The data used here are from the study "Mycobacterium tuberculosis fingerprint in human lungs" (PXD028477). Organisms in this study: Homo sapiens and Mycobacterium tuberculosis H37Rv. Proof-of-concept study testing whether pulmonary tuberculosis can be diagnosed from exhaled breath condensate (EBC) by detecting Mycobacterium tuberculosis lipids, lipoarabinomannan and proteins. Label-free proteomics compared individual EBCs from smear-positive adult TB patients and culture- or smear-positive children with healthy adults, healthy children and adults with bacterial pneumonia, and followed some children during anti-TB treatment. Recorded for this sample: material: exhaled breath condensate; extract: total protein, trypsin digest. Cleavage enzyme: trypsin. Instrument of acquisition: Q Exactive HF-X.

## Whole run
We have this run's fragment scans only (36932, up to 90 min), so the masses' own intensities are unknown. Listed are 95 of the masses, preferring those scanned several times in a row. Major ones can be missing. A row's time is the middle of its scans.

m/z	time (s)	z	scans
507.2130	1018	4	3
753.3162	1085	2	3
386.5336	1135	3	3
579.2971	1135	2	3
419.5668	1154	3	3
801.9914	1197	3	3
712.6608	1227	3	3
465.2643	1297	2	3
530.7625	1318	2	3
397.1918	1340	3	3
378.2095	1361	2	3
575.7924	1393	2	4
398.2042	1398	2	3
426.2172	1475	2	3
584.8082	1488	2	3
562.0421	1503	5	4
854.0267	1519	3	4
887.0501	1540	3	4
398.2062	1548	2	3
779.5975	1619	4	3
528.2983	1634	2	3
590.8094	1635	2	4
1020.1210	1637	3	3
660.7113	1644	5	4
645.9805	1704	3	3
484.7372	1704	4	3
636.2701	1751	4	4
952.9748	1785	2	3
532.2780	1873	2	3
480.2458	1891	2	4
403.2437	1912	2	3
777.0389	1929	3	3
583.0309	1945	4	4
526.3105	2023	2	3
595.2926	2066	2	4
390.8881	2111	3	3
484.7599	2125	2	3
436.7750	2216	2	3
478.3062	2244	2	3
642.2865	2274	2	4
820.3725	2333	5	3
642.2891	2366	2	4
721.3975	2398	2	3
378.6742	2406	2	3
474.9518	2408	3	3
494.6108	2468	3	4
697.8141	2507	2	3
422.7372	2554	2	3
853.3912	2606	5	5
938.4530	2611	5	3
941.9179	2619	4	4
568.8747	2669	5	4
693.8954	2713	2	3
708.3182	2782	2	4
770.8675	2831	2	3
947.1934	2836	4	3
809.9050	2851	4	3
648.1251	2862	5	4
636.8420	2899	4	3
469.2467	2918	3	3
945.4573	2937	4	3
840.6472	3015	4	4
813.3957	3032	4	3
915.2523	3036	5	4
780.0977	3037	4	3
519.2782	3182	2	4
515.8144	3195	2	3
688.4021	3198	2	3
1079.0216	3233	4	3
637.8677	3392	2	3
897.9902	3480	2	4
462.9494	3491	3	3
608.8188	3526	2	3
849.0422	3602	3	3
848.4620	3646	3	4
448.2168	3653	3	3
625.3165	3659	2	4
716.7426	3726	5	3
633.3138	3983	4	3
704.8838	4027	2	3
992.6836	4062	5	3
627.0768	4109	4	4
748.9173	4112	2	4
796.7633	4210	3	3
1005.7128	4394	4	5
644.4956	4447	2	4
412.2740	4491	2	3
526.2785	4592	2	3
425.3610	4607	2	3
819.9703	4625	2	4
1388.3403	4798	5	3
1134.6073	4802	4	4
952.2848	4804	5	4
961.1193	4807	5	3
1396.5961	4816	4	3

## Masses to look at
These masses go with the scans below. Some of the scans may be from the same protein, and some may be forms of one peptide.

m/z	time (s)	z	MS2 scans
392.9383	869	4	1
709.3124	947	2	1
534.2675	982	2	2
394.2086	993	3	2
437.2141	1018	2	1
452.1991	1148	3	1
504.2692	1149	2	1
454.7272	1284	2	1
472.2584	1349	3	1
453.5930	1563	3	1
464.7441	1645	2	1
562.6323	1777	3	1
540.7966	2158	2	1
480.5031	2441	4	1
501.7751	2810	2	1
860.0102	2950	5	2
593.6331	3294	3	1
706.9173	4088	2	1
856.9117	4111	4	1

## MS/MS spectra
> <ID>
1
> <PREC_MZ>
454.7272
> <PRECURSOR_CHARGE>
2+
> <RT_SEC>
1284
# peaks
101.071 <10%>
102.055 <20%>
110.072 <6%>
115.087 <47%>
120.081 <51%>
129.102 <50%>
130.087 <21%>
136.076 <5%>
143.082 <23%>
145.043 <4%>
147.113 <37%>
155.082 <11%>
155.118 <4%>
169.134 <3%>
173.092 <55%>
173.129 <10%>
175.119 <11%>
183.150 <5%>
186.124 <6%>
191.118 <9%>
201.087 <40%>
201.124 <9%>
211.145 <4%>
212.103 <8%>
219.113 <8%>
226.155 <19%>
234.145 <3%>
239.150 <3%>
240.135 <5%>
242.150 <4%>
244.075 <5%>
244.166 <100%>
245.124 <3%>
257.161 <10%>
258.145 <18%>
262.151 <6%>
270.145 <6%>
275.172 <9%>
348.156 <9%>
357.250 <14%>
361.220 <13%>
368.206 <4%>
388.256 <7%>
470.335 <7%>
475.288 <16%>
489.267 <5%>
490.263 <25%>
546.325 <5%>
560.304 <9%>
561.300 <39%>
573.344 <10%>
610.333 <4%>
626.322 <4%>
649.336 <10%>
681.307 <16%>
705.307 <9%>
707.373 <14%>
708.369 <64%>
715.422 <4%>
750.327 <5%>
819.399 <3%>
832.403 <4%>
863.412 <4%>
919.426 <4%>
Assignment: AEFAERSV
ID confidence: 0.95
Matched peaks: 102.055: imm. E; 120.081: imm. F; 173.092: a2; 201.087: b2; 348.156: b3; 361.220: y3; 490.263: y4; 561.300: y5; 708.369: y6; 819.399: y7-18

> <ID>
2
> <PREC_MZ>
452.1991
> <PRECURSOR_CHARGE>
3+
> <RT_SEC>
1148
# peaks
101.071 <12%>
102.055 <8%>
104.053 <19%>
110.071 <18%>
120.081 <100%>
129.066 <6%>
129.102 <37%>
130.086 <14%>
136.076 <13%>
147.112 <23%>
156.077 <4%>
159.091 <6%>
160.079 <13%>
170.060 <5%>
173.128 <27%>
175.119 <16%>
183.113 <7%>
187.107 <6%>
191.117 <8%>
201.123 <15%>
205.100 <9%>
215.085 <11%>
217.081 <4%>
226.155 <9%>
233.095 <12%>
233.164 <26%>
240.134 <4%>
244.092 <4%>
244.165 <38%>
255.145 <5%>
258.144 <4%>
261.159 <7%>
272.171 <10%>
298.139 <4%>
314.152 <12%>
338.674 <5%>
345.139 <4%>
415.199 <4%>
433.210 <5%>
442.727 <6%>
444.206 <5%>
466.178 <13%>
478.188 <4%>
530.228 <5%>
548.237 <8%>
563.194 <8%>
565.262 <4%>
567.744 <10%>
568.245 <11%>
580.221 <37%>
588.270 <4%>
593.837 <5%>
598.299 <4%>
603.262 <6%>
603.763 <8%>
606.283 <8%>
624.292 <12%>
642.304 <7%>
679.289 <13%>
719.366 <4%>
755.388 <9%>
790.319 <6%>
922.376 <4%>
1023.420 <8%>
Assignment: MTVTDQVNC[+119.0041]PK
ID confidence: 0.90
Matched peaks: 101.071: imm. Q; 104.053: imm. M; 129.102: y1-18; 130.086: y1-17; 147.112: y1; 205.100: a2; 215.085: b2-18; 226.155: y2-18; 233.095: b2; 244.165: y2; 314.152: b3-18; 345.139: int(TDQ); 415.199: b4-18; 433.210: b4; 444.206: int(VTDQ); 466.178: y3; 530.228: b5-18; 548.237: b5; 563.194: y4-17; 580.221: y4; 603.262: y10-18(2+); 603.763: y10-17(2+); 679.289: y5; 790.319: y6-17; 922.376: y7; 1023.420: y8

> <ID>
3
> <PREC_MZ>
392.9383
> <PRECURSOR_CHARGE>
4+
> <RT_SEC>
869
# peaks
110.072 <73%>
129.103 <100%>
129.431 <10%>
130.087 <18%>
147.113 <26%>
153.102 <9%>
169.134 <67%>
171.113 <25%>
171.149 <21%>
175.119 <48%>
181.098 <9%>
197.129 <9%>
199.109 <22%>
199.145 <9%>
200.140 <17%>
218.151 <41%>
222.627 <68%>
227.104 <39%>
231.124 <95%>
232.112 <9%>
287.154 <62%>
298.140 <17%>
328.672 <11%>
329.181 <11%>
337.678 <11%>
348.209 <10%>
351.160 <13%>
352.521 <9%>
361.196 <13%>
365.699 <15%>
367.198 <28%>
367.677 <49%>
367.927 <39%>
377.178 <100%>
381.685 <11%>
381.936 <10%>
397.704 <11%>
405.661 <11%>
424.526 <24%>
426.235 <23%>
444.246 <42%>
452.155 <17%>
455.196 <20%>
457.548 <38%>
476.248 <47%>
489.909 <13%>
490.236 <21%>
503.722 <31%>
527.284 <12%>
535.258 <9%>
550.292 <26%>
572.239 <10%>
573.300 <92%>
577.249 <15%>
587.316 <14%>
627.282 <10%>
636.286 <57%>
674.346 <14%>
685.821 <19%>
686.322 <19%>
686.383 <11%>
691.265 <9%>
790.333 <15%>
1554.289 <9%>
Assignment: unassigned

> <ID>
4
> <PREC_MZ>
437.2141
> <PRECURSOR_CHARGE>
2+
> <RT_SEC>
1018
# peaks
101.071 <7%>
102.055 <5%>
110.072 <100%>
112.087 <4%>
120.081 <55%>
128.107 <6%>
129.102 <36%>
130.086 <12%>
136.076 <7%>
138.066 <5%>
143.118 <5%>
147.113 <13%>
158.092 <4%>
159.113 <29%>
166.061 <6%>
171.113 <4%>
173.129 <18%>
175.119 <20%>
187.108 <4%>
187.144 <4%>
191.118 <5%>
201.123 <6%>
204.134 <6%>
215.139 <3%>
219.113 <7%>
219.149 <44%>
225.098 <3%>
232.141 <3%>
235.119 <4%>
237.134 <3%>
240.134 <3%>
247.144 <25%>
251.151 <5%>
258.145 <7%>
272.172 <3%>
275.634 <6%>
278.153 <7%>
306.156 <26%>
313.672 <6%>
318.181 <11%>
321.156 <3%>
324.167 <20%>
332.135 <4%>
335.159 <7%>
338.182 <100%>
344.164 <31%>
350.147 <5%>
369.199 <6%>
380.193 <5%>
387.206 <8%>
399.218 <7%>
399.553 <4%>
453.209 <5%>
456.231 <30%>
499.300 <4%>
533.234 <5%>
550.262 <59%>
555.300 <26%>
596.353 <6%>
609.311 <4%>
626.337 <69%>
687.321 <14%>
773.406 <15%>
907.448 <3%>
Assignment: SVHPDYR
ID confidence: 0.98
Matched peaks: 110.072: imm. H; 112.087: imm. R-17; 136.076: imm. Y; 158.092: y1-17; 159.113: a2; 175.119: y1; 187.108: b2; 235.119: int(HP); 237.134: int(VH); 275.634: y4(2+); 306.156: b3-18; 321.156: y2-17; 324.167: b3; 335.159: y5-18(2+); 338.182: y2; 344.164: y5(2+); 350.147: int(HPD); 453.209: y3; 533.234: y4-17; 550.262: y4; 687.321: y5

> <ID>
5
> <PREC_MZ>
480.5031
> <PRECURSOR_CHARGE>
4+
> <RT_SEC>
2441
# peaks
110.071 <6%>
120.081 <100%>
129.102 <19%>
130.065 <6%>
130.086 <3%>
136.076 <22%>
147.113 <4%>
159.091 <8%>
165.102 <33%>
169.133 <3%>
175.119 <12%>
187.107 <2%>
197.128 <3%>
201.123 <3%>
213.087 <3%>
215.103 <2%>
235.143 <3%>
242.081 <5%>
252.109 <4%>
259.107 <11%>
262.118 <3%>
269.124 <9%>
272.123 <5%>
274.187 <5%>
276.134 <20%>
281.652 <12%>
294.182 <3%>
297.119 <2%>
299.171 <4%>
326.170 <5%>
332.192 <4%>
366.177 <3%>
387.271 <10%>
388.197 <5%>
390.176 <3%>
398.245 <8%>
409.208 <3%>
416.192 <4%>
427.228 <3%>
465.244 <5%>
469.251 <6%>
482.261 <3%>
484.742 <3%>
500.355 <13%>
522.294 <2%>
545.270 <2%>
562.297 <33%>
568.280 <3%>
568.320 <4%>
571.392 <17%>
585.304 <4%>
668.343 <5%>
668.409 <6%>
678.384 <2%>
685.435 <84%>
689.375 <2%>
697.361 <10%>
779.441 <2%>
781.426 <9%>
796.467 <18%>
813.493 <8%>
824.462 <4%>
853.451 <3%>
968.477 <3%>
Assignment: VQFKWYVDGVEVHNAK
ID confidence: 0.95
Matched peaks: 110.071: imm. H; 120.081: imm. F; 129.102: y1-18; 130.086: y1-17; 136.076: imm. Y; 147.113: y1; 159.091: imm. W; 201.123: y2-17; 272.123: int(VDG); 332.192: y3; 366.177: int(EVH); 427.228: y8(2+); 465.244: int(VEVH); 469.251: y4; 484.742: y9(2+); 568.320: y5; 689.375: b5; 697.361: y6; 853.451: y8; 968.477: y9

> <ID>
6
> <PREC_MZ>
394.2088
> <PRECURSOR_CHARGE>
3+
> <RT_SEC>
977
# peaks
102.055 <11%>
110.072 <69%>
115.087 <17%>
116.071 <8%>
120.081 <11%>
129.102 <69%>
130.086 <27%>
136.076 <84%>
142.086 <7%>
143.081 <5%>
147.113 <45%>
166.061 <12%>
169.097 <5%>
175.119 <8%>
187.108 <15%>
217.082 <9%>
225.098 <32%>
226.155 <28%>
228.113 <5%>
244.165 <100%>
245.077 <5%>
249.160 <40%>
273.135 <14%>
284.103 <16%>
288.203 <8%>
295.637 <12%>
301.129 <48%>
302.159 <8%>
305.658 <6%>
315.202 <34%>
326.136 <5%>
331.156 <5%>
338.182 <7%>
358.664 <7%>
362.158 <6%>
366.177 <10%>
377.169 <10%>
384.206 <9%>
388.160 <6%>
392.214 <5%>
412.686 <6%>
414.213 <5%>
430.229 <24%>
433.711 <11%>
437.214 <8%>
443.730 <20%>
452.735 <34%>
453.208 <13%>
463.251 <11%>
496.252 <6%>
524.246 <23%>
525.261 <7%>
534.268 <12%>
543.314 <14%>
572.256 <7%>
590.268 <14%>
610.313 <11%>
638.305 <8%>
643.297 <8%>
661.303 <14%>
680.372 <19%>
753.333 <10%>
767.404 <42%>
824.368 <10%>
Assignment: IYHSHIDAPK
ID confidence: 0.99
Matched peaks: 110.072: imm. H; 129.102: y1-18; 130.086: y1-17; 136.076: imm. Y; 147.113: y1; 169.097: int(AP); 225.098: int(HS); 226.155: y2-18; 244.165: y2; 249.160: a2; 273.135: int(YH-28); 301.129: int(YH); 302.159: y8(3+); 315.202: y3; 338.182: int(SHI); 362.158: int(HSH); 366.177: int(HID); 384.206: y7(2+); 388.160: int(YHS); 414.213: b3; 430.229: y4; 433.711: b7(2+); 437.214: int(HIDA); 443.730: y8-18(2+); 452.735: y8(2+); 453.208: int(SHID); 525.261: y9-18(2+); 534.268: y9(2+); 543.314: y5; 610.313: a5; 638.305: b5; 680.372: y6; 767.404: y7

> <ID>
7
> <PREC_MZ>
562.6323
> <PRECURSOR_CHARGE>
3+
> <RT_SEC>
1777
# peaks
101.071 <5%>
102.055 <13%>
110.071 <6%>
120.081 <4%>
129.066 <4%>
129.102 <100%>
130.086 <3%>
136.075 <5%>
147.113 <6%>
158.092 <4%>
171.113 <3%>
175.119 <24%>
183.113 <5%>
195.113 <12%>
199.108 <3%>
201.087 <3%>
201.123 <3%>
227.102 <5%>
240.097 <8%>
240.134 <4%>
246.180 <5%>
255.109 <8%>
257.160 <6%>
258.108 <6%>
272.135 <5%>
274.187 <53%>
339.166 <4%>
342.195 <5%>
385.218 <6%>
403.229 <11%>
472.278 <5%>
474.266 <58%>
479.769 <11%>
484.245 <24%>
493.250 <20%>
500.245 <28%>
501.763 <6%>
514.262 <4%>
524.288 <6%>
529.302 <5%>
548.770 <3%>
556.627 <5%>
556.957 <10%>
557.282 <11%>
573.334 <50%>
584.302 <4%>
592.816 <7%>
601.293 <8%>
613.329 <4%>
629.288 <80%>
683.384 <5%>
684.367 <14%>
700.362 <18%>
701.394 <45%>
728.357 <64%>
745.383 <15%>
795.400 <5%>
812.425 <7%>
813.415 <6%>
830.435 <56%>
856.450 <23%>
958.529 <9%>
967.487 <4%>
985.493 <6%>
Assignment: DRLDEVKEQVAEVR
ID confidence: 0.99
Matched peaks: 101.071: imm. Q; 102.055: imm. E; 158.092: y1-17; 171.113: int(VA); 175.119: y1; 201.087: int(AE); 240.097: int(EQ-18); 255.109: b2-17; 257.160: y2-17; 258.108: int(EQ); 272.135: b2; 274.187: y2; 342.195: y6-18(2+); 385.218: b3; 403.229: y3; 474.266: y4; 479.769: y8(2+); 484.245: b8-18(2+); 493.250: b8(2+); 500.245: b4; 514.262: int(RLDE); 524.288: y13(3+); 529.302: y9(2+); 548.770: b9-17(2+); 556.627: parent-18(3+); 556.957: parent-17(3+); 557.282: b9(2+); 573.334: y5; 601.293: a5; 629.288: b5; 683.384: y6-18; 684.367: y6-17; 700.362: a6; 701.394: y6; 728.357: b6; 812.425: y7-18; 813.415: y7-17; 830.435: y7; 856.450: b7; 958.529: y8; 967.487: b8-18; 985.493: b8

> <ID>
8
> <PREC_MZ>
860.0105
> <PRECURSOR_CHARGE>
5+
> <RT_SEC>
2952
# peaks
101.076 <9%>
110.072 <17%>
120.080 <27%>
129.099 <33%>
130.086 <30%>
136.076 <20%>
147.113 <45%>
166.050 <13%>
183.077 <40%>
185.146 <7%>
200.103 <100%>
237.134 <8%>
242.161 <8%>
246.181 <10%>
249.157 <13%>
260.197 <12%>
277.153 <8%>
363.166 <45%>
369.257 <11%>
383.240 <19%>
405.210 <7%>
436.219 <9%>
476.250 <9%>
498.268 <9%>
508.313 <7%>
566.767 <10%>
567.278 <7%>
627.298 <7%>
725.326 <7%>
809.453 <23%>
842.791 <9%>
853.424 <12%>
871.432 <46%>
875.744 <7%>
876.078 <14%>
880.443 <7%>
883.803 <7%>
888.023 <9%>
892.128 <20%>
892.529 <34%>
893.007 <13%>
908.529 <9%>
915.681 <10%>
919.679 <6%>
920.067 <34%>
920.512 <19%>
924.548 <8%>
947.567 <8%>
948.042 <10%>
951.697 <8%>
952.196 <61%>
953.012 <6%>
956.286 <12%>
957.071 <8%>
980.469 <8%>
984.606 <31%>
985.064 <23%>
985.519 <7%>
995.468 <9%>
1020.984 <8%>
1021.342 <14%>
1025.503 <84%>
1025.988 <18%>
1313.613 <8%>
Assignment: none found

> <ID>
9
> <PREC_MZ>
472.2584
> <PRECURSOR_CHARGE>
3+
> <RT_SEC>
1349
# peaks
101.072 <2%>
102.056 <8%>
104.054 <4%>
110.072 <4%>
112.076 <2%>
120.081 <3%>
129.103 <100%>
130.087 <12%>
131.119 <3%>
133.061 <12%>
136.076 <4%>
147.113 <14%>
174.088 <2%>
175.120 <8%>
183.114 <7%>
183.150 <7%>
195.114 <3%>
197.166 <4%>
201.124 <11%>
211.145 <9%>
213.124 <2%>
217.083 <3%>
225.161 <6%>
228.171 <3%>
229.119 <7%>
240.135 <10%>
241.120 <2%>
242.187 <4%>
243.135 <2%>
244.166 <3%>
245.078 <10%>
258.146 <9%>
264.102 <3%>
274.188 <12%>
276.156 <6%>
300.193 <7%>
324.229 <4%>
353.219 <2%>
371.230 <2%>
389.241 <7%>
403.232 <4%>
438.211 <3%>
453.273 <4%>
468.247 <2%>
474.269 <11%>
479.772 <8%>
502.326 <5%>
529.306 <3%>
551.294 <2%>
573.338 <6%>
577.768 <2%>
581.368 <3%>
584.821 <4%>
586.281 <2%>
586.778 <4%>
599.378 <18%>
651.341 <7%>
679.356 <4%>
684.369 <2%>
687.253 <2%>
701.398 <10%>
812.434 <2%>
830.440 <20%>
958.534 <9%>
Relative to scan 7, this peptide measures about 271.12 Da lighter. Recurring here: scan 7's y3, y4, y5, y6, y7, y8, y8(2+) and y9(2+). Moved by the same mass: that scan's b4 to 229.119 (b2 here).
Assignment: LDEVKEQVAEVR
ID confidence: 0.99
Matched peaks: 101.072: imm. Q; 102.056: imm. E; 175.120: y1; 201.124: a2; 229.119: b2; 274.188: y2; 403.232: y3; 474.269: y4; 479.772: y8(2+); 529.306: y9(2+); 573.338: y5; 584.821: y10-18(2+); 651.341: y11(2+); 684.369: y6-17; 701.398: y6; 812.434: y7-18; 830.440: y7; 958.534: y8

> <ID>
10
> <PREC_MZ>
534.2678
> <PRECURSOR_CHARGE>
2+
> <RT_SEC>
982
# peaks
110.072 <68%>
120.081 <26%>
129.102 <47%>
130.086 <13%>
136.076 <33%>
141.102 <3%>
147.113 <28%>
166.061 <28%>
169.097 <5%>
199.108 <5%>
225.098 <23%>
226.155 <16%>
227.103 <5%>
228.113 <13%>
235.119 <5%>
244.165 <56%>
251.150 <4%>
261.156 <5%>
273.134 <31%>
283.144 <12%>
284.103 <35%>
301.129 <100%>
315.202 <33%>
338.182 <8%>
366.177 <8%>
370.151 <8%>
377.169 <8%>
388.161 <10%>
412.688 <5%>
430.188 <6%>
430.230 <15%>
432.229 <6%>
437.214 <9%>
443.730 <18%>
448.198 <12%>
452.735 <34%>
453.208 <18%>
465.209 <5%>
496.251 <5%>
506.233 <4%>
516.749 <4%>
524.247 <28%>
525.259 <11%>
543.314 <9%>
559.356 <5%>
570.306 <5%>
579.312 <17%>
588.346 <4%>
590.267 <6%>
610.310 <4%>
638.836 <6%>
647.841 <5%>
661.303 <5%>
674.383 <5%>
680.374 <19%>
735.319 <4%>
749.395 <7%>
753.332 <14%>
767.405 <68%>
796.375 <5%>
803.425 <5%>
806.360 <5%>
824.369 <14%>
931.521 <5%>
Against scan 6, the neutral mass is about 113.08 Da lighter. The peaks in common include that scan's y1, y2, y3, y4, y5, y6, y7 and y8(2+). Moved by the same mass, divided by the ion's charge: scan 6's b3 to 301.129 (b2 here), b7(2+) to 377.169 (b6(2+) here).
Assignment: YHSHIDAPK
ID confidence: 0.99
Matched peaks: 110.072: imm. H; 129.102: y1-18; 130.086: y1-17; 136.076: imm. Y; 141.102: int(AP-28); 147.113: y1; 169.097: int(AP); 225.098: int(HS); 226.155: y2-18; 244.165: y2; 251.150: int(HI); 273.134: a2; 301.129: b2; 315.202: y3; 338.182: int(SHI); 366.177: int(HID); 370.151: b3-18; 377.169: b6(2+); 388.161: b3; 412.688: b7(2+); 430.230: y4; 437.214: int(HIDA); 443.730: y8-18(2+); 452.735: y8(2+); 453.208: int(SHID); 525.259: parent-18(2+); 543.314: y5; 680.374: y6; 735.319: b6-18; 749.395: y7-18; 753.332: b6; 767.405: y7; 796.375: a7; 806.360: b7-18; 824.369: b7

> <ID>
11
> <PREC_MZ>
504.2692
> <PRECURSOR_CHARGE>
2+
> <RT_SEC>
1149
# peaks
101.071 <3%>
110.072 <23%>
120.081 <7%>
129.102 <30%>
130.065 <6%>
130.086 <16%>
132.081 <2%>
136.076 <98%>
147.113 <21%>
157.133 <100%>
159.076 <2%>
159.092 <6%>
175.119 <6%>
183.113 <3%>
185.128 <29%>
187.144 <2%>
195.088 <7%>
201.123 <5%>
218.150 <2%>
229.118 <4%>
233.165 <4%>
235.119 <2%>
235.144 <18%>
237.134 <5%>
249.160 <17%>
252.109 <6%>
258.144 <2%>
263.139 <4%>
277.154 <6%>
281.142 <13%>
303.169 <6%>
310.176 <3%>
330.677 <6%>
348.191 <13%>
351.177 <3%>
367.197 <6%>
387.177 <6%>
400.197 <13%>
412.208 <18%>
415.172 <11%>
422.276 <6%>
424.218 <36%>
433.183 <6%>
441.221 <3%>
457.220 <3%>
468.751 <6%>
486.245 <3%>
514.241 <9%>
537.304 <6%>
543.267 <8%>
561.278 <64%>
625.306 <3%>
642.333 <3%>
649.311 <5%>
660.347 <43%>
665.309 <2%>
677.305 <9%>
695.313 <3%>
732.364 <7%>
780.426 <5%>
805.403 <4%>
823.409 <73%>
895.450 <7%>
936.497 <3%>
Assignment: ALYVHGGYK
ID confidence: 0.99
Matched peaks: 110.072: imm. H; 129.102: y1-18; 130.086: y1-17; 136.076: imm. Y; 147.113: y1; 157.133: a2; 185.128: b2; 195.088: int(HG); 235.144: int(YV-28); 237.134: int(VH); 249.160: int(LY-28); 252.109: int(HGG); 263.139: int(YV); 277.154: int(LY); 281.142: y5(2+); 310.176: y2; 330.677: y6(2+); 348.191: b3; 351.177: int(VHGG); 367.197: y3; 400.197: int(YVH); 412.208: y7(2+); 415.172: int(HGGY); 424.218: y4; 457.220: int(YVHG); 468.751: y8(2+); 561.278: y5; 660.347: y6; 823.409: y7; 936.497: y8

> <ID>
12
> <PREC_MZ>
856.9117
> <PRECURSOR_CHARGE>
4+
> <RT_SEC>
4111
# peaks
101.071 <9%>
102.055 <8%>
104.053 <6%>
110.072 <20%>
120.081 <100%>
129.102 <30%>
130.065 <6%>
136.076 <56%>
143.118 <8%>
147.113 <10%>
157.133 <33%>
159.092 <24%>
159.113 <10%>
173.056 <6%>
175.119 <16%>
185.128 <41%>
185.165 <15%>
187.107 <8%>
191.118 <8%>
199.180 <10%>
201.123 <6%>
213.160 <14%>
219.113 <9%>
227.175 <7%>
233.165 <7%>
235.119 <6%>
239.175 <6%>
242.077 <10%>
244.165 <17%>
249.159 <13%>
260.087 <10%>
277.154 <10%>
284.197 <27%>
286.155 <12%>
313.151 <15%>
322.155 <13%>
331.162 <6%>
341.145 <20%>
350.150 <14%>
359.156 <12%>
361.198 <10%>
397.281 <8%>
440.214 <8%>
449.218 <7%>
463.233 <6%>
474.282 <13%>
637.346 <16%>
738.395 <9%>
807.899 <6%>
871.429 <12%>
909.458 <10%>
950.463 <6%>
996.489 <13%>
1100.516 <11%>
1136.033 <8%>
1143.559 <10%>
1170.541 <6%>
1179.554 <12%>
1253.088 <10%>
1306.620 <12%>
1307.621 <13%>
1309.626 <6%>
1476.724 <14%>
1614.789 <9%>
Assignment: GDSVVWYLFSAGN[+0.9840]EADVHGIYFSGNTYLWR
ID confidence: 0.30
Close rivals: other (prob. 0.70)
Matched peaks: 102.055: imm. E; 110.072: imm. H; 120.081: imm. F; 136.076: imm. Y; 159.092: imm. W; 159.113: int(SV-28); 173.056: b2; 175.119: y1; 187.107: int(SV); 242.077: b3-18; 249.159: int(YL-28); 260.087: b3; 277.154: int(YL); 286.155: int(VW); 322.155: int(WY-28); 331.162: a4; 341.145: b4-18; 350.150: int(WY); 359.156: b4; 361.198: y2; 440.214: b5-18; 449.218: int(VWY); 463.233: int(WYL); 474.282: y3; 637.346: y4; 738.395: y5; 909.458: y7; 996.489: y8; 1100.516: y19(2+); 1136.033: y20(2+); 1143.559: y9; 1170.541: y21-18(2+); 1179.554: y21(2+); 1253.088: y22(2+); 1306.620: y10; 1307.621: y10+i; 1309.626: y23(2+); 1476.724: y12

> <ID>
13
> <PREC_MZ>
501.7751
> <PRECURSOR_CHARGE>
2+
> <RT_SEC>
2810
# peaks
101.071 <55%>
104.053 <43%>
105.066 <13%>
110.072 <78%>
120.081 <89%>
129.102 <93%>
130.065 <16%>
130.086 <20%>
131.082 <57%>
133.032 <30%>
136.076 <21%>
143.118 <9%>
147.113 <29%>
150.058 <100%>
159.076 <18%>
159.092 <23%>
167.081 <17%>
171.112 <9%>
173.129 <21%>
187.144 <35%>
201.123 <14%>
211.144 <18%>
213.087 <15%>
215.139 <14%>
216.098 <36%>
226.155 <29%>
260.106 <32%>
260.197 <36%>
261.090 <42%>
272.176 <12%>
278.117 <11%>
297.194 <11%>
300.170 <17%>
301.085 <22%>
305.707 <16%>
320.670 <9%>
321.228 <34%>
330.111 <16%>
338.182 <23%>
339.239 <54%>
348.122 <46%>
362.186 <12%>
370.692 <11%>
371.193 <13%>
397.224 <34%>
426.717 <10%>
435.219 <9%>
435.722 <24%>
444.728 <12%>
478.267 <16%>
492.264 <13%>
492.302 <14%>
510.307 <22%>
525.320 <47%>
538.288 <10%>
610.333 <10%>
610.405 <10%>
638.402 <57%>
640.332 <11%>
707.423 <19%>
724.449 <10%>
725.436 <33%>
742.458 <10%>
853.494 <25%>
Assignment: KPIWLSQM
ID confidence: 0.99
Matched peaks: 101.071: imm. Q; 104.053: imm. M; 150.058: y1; 159.092: imm. W; 226.155: b2; 260.106: y2-18; 261.090: y2-17; 278.117: y2; 321.228: b3-18; 339.239: b3; 348.122: y3-17; 397.224: int(PIW); 510.307: int(PIWL); 525.320: b4; 610.405: a5; 638.402: b5; 707.423: b6-18; 725.436: b6; 853.494: b7

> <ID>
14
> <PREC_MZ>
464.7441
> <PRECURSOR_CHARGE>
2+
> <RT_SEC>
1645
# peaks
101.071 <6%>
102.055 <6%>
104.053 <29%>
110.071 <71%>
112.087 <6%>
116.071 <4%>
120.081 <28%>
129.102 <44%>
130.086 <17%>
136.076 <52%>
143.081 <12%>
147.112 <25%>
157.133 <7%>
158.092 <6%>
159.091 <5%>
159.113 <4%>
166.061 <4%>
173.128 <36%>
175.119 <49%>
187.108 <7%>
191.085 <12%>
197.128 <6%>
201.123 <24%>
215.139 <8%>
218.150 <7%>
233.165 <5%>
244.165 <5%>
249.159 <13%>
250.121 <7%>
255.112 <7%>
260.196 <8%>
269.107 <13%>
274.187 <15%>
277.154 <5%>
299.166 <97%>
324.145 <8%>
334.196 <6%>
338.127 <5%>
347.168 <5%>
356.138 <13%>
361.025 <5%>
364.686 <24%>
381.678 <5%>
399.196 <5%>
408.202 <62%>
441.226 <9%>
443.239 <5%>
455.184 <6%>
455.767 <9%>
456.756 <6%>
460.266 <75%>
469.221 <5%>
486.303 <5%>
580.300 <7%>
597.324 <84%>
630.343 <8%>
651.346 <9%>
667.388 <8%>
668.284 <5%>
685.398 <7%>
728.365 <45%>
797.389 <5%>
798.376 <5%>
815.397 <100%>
Assignment: LSMHWVR
ID confidence: 0.99
Matched peaks: 104.053: imm. M; 110.071: imm. H; 112.087: imm. R-17; 158.092: y1-17; 159.091: imm. W; 173.128: a2; 175.119: y1; 201.123: b2; 269.107: int(MH); 274.187: y2; 299.166: y4(2+); 324.145: int(HW); 338.127: int(SMH-18); 356.138: int(SMH); 364.686: y5(2+); 399.196: y6-18(2+); 408.202: y6(2+); 441.226: a4; 443.239: y3-17; 455.184: int(MHW); 460.266: y3; 469.221: b4; 580.300: y4-17; 597.324: y4; 728.365: y5; 797.389: y6-18; 798.376: y6-17; 815.397: y6

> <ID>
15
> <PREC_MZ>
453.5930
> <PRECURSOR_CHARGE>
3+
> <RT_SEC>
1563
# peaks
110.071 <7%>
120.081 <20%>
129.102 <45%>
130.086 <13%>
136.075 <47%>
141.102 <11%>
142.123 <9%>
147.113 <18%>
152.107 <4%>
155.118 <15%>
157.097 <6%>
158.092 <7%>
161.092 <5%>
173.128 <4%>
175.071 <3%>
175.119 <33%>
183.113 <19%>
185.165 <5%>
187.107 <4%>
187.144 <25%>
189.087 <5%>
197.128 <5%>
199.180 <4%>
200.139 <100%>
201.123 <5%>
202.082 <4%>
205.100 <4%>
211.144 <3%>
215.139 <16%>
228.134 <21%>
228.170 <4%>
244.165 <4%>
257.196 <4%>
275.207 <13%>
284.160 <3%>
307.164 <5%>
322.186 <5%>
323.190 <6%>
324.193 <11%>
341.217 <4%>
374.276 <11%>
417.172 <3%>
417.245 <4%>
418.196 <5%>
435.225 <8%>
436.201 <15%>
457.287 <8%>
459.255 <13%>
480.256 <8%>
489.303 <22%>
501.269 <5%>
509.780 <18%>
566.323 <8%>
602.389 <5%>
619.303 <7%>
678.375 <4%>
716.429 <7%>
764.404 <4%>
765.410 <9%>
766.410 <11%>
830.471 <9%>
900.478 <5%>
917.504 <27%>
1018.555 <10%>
Assignment: NILTSNNIDVKK
ID confidence: 0.99
Matched peaks: 129.102: y1-18; 130.086: y1-17; 147.113: y1; 161.092: int(TS-28); 187.144: int(LT-28); 189.087: int(TS); 197.128: int(LT-18); 200.139: a2; 202.082: int(SN); 215.139: int(LT); 228.134: b2; 228.170: int(VK); 257.196: y2-18; 275.207: y2; 324.193: b3-17; 341.217: b3; 374.276: y3; 417.172: int(TSNN); 459.255: y8(2+); 489.303: y4; 501.269: y9-17(2+); 509.780: y9(2+); 566.323: y10(2+); 602.389: y5; 716.429: y6; 830.471: y7; 900.478: y8-17; 917.504: y8; 1018.555: y9

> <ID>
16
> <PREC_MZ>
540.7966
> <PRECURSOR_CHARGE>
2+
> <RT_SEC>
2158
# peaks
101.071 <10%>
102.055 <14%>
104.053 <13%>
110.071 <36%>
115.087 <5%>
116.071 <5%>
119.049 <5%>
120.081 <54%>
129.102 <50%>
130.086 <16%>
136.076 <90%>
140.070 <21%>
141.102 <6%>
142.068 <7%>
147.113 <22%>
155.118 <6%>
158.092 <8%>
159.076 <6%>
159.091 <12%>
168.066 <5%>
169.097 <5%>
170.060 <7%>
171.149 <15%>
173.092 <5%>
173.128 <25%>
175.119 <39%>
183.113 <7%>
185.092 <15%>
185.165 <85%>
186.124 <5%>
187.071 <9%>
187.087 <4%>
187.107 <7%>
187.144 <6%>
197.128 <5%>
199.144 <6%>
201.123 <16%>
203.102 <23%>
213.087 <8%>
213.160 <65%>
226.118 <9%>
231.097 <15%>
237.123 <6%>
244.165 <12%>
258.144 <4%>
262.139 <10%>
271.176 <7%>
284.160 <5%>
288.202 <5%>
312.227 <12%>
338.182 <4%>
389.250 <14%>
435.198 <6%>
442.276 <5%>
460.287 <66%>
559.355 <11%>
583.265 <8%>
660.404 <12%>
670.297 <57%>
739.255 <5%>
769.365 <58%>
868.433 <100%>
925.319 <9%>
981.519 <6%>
Assignment: VIVVSMNYR
ID confidence: 0.99
Matched peaks: 104.053: imm. M; 136.076: imm. Y; 158.092: y1-17; 169.097: int(VS-18); 171.149: int(VV-28); 175.119: y1; 185.165: a2; 187.107: int(VS); 199.144: int(VV); 213.160: b2; 312.227: b3; 338.182: y2; 435.198: y3-17; 583.265: y4; 670.297: y5; 769.365: y6; 868.433: y7; 981.519: y8

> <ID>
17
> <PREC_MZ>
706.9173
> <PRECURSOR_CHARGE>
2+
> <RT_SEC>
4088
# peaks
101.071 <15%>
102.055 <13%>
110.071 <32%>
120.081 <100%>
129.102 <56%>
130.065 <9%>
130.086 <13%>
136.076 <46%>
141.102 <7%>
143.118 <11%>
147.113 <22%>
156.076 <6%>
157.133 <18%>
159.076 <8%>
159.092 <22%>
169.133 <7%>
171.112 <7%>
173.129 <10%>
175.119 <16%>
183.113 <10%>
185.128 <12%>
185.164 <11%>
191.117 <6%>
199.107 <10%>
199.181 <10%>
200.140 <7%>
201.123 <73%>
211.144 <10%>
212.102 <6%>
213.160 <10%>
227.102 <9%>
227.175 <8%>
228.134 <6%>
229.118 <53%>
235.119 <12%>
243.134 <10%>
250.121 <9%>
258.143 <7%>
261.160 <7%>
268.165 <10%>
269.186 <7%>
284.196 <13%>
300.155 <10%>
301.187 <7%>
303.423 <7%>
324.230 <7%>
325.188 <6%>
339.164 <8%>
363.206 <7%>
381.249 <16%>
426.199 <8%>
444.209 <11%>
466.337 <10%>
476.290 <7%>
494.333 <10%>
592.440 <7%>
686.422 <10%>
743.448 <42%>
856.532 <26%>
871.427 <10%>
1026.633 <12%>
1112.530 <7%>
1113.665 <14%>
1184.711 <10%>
Assignment: DIASGLIGPLIICK
ID confidence: 0.90
Matched peaks: 129.102: y1-18; 130.086: y1-17; 147.113: y1; 201.123: a2; 229.118: b2; 250.121: y2; 258.143: int(SGL); 268.165: int(IGP); 284.196: int(GLI); 300.155: b3; 324.230: int(PLI); 363.206: y3; 381.249: int(LIGP); 426.199: b5-18; 444.209: b5; 476.290: y4; 686.422: y6; 743.448: y7; 856.532: y8; 1026.633: y10; 1113.665: y11; 1184.711: y12

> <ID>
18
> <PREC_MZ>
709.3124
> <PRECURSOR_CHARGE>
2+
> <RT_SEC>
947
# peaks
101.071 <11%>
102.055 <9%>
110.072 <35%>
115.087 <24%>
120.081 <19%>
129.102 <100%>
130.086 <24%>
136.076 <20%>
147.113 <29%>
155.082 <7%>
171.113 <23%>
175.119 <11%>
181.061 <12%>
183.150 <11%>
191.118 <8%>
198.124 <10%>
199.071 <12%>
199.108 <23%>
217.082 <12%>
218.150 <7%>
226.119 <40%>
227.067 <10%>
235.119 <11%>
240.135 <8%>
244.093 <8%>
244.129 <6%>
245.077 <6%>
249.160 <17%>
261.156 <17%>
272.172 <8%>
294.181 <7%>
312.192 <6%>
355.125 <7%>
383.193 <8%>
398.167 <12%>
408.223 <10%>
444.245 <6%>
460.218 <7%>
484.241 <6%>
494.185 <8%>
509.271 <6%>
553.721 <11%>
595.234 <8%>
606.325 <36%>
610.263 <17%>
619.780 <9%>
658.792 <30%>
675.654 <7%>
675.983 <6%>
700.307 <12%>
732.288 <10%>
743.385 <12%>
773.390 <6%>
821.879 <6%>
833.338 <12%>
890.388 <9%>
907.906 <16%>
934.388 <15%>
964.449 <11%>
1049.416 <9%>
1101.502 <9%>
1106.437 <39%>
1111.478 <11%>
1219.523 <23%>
Assignment: TPLGDTTHTC[+119.0041]PR
ID confidence: 0.90
Matched peaks: 110.072: imm. H; 171.113: a2; 175.119: y1; 199.108: b2; 272.172: y2; 294.181: b3-18; 312.192: b3; 383.193: int(PLGD); 484.241: b5; 494.185: y3; 553.721: y9(2+); 595.234: y4; 610.263: y10(2+); 658.792: y11(2+); 700.307: parent-18(2+); 732.288: y5; 833.338: y6; 934.388: y7; 1049.416: y8; 1106.437: y9; 1219.523: y10

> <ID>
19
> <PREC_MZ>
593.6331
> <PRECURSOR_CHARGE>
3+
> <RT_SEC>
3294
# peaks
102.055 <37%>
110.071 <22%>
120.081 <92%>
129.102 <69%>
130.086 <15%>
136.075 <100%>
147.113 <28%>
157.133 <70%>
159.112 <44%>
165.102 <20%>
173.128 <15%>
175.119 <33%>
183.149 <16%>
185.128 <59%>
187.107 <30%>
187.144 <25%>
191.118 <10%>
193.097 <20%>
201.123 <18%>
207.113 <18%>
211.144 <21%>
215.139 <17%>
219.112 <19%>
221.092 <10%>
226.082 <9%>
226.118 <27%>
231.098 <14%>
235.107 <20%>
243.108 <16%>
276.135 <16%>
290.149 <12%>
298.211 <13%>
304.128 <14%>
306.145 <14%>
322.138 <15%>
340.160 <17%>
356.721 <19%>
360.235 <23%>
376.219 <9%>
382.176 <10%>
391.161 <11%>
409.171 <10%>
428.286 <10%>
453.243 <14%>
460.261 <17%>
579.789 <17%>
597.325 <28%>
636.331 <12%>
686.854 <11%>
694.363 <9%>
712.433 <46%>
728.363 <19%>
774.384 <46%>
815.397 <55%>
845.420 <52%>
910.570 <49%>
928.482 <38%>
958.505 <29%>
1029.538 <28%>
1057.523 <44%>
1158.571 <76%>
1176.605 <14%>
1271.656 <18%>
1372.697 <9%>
Compared with scan 14, this peptide measures about 850.40 Da heavier. Shared peaks include that scan's y1, y3, y4, y5 and y6.
Assignment: VSGYTLTELSMHWVR
ID confidence: 0.99
Matched peaks: 102.055: imm. E; 110.071: imm. H; 136.075: imm. Y; 159.112: a2; 175.119: y1; 187.107: b2; 226.118: b3-18; 304.128: int(GYT-18); 322.138: int(GYT); 409.171: int(SGYT); 460.261: y3; 579.789: y9(2+); 597.325: y4; 636.331: y10(2+); 686.854: y11(2+); 728.363: y5; 815.397: y6; 928.482: y7; 1057.523: y8; 1158.571: y9; 1271.656: y10; 1372.697: y11

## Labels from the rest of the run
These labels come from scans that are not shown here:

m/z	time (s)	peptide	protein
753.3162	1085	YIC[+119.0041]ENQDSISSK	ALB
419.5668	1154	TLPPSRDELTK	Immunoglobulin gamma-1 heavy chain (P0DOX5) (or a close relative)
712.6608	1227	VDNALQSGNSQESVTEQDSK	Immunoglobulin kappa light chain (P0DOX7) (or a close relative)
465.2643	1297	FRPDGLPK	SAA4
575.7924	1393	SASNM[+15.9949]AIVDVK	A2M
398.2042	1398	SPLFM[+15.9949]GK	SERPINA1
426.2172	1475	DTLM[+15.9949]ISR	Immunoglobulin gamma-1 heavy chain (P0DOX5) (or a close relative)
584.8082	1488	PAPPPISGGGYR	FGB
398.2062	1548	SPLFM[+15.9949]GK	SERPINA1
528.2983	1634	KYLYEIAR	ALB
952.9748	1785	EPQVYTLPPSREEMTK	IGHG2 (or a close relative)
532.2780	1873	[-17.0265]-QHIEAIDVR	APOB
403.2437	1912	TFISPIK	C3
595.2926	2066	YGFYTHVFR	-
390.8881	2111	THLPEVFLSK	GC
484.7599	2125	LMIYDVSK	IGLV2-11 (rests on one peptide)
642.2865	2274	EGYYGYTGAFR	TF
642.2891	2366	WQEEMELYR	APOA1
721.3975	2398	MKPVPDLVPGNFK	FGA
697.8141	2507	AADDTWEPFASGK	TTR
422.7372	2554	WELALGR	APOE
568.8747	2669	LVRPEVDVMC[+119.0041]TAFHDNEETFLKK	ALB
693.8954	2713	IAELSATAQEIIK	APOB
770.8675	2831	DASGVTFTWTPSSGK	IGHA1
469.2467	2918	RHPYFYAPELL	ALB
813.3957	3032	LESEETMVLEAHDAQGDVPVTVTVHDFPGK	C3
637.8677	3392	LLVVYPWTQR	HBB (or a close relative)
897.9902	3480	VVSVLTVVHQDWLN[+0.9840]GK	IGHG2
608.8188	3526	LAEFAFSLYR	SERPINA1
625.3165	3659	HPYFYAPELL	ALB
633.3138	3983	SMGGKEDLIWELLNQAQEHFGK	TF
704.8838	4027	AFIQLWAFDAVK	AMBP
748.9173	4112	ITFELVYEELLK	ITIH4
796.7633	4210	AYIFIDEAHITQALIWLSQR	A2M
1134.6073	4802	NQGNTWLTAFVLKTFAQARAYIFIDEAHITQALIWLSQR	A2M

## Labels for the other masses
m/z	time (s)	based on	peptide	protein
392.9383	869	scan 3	unassigned	-
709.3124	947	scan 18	TPLGDTTHTC[+119.0041]PR	IGHG3
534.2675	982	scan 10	YHSHIDAPK	CP (or a close relative)
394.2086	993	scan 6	IYHSHIDAPK	CP
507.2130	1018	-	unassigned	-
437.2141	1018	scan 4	SVHPDYR	C1R
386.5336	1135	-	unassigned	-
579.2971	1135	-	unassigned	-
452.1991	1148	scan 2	MTVTDQVNC[+119.0041]PK	APOD
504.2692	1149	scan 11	ALYVHGGYK	ATRN
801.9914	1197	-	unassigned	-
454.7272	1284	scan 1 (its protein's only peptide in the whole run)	AEFAERSV	TPM2 (or a close relative) (rests on one peptide)
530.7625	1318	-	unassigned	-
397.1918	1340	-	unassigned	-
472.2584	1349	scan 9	LDEVKEQVAEVR	APOE
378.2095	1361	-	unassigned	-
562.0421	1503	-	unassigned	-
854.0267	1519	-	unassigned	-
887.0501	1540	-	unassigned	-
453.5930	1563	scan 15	NILTSNNIDVKK	APOD
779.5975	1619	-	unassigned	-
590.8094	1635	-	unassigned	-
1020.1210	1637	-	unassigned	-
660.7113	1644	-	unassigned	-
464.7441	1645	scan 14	LSMHWVR	IGHV1-24
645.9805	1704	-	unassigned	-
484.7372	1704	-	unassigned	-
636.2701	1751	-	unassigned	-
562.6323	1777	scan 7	DRLDEVKEQVAEVR	APOE
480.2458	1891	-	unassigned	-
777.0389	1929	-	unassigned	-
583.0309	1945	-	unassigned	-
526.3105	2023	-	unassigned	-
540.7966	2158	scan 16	VIVVSMNYR	BCHE
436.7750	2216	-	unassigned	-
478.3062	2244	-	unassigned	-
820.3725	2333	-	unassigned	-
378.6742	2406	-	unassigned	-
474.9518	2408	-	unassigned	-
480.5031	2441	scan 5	VQFKWYVDGVEVHNAK	IGHG3
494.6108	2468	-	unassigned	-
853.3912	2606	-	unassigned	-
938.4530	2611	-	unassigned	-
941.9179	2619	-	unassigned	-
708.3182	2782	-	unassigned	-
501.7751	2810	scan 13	KPIWLSQM	CD5L
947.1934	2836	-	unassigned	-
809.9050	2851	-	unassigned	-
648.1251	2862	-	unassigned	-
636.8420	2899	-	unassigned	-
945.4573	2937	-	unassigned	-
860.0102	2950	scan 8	unassigned	-
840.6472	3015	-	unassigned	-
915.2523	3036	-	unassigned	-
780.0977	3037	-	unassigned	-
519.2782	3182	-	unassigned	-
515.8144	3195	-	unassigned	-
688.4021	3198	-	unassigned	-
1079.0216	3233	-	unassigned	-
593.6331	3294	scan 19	VSGYTLTELSMHWVR	IGHV1-24
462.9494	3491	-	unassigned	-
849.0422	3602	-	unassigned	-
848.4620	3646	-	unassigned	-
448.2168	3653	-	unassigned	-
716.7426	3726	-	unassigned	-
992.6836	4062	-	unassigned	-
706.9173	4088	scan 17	DIASGLIGPLIICK	CP
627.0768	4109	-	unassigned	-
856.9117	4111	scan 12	GDSVVWYLFSAGN[+0.9840]EADVHGIYFSGNTYLWR (only a guess)	CP, if the peptide is right
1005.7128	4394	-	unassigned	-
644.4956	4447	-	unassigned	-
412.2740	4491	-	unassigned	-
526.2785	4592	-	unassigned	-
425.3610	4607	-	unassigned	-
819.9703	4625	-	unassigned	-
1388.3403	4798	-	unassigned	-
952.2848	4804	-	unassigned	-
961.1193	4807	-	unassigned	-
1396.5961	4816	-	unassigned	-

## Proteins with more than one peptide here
- Scans 2 and 15: 2 peptides of Apolipoprotein D (APOD, P05090). These scans cover residues 165-187 of its 189 residues.
- Scans 5 and 18: 2 peptides of Immunoglobulin heavy constant gamma 3 (IGHG3, P01860). These scans cover residues 102-113 and 203-218 of its 446 residues.
- Scans 6, 10 and 17: 3 peptides of Ceruloplasmin (CP, P00450). These scans cover residues 178-201 of its 1065 residues. 1 of the peptides could also come from a close relative. Scan 12 may belong here too.
- Scans 7 and 9: 2 peptides of Apolipoprotein E (APOE, P02649). These scans cover residues 245-258 of its 317 residues.
- Scans 14 and 19: 2 peptides of Immunoglobulin heavy variable 1-24 (IGHV1-24, A0A0C4DH33). These scans cover residues 43-57 of its 117 residues.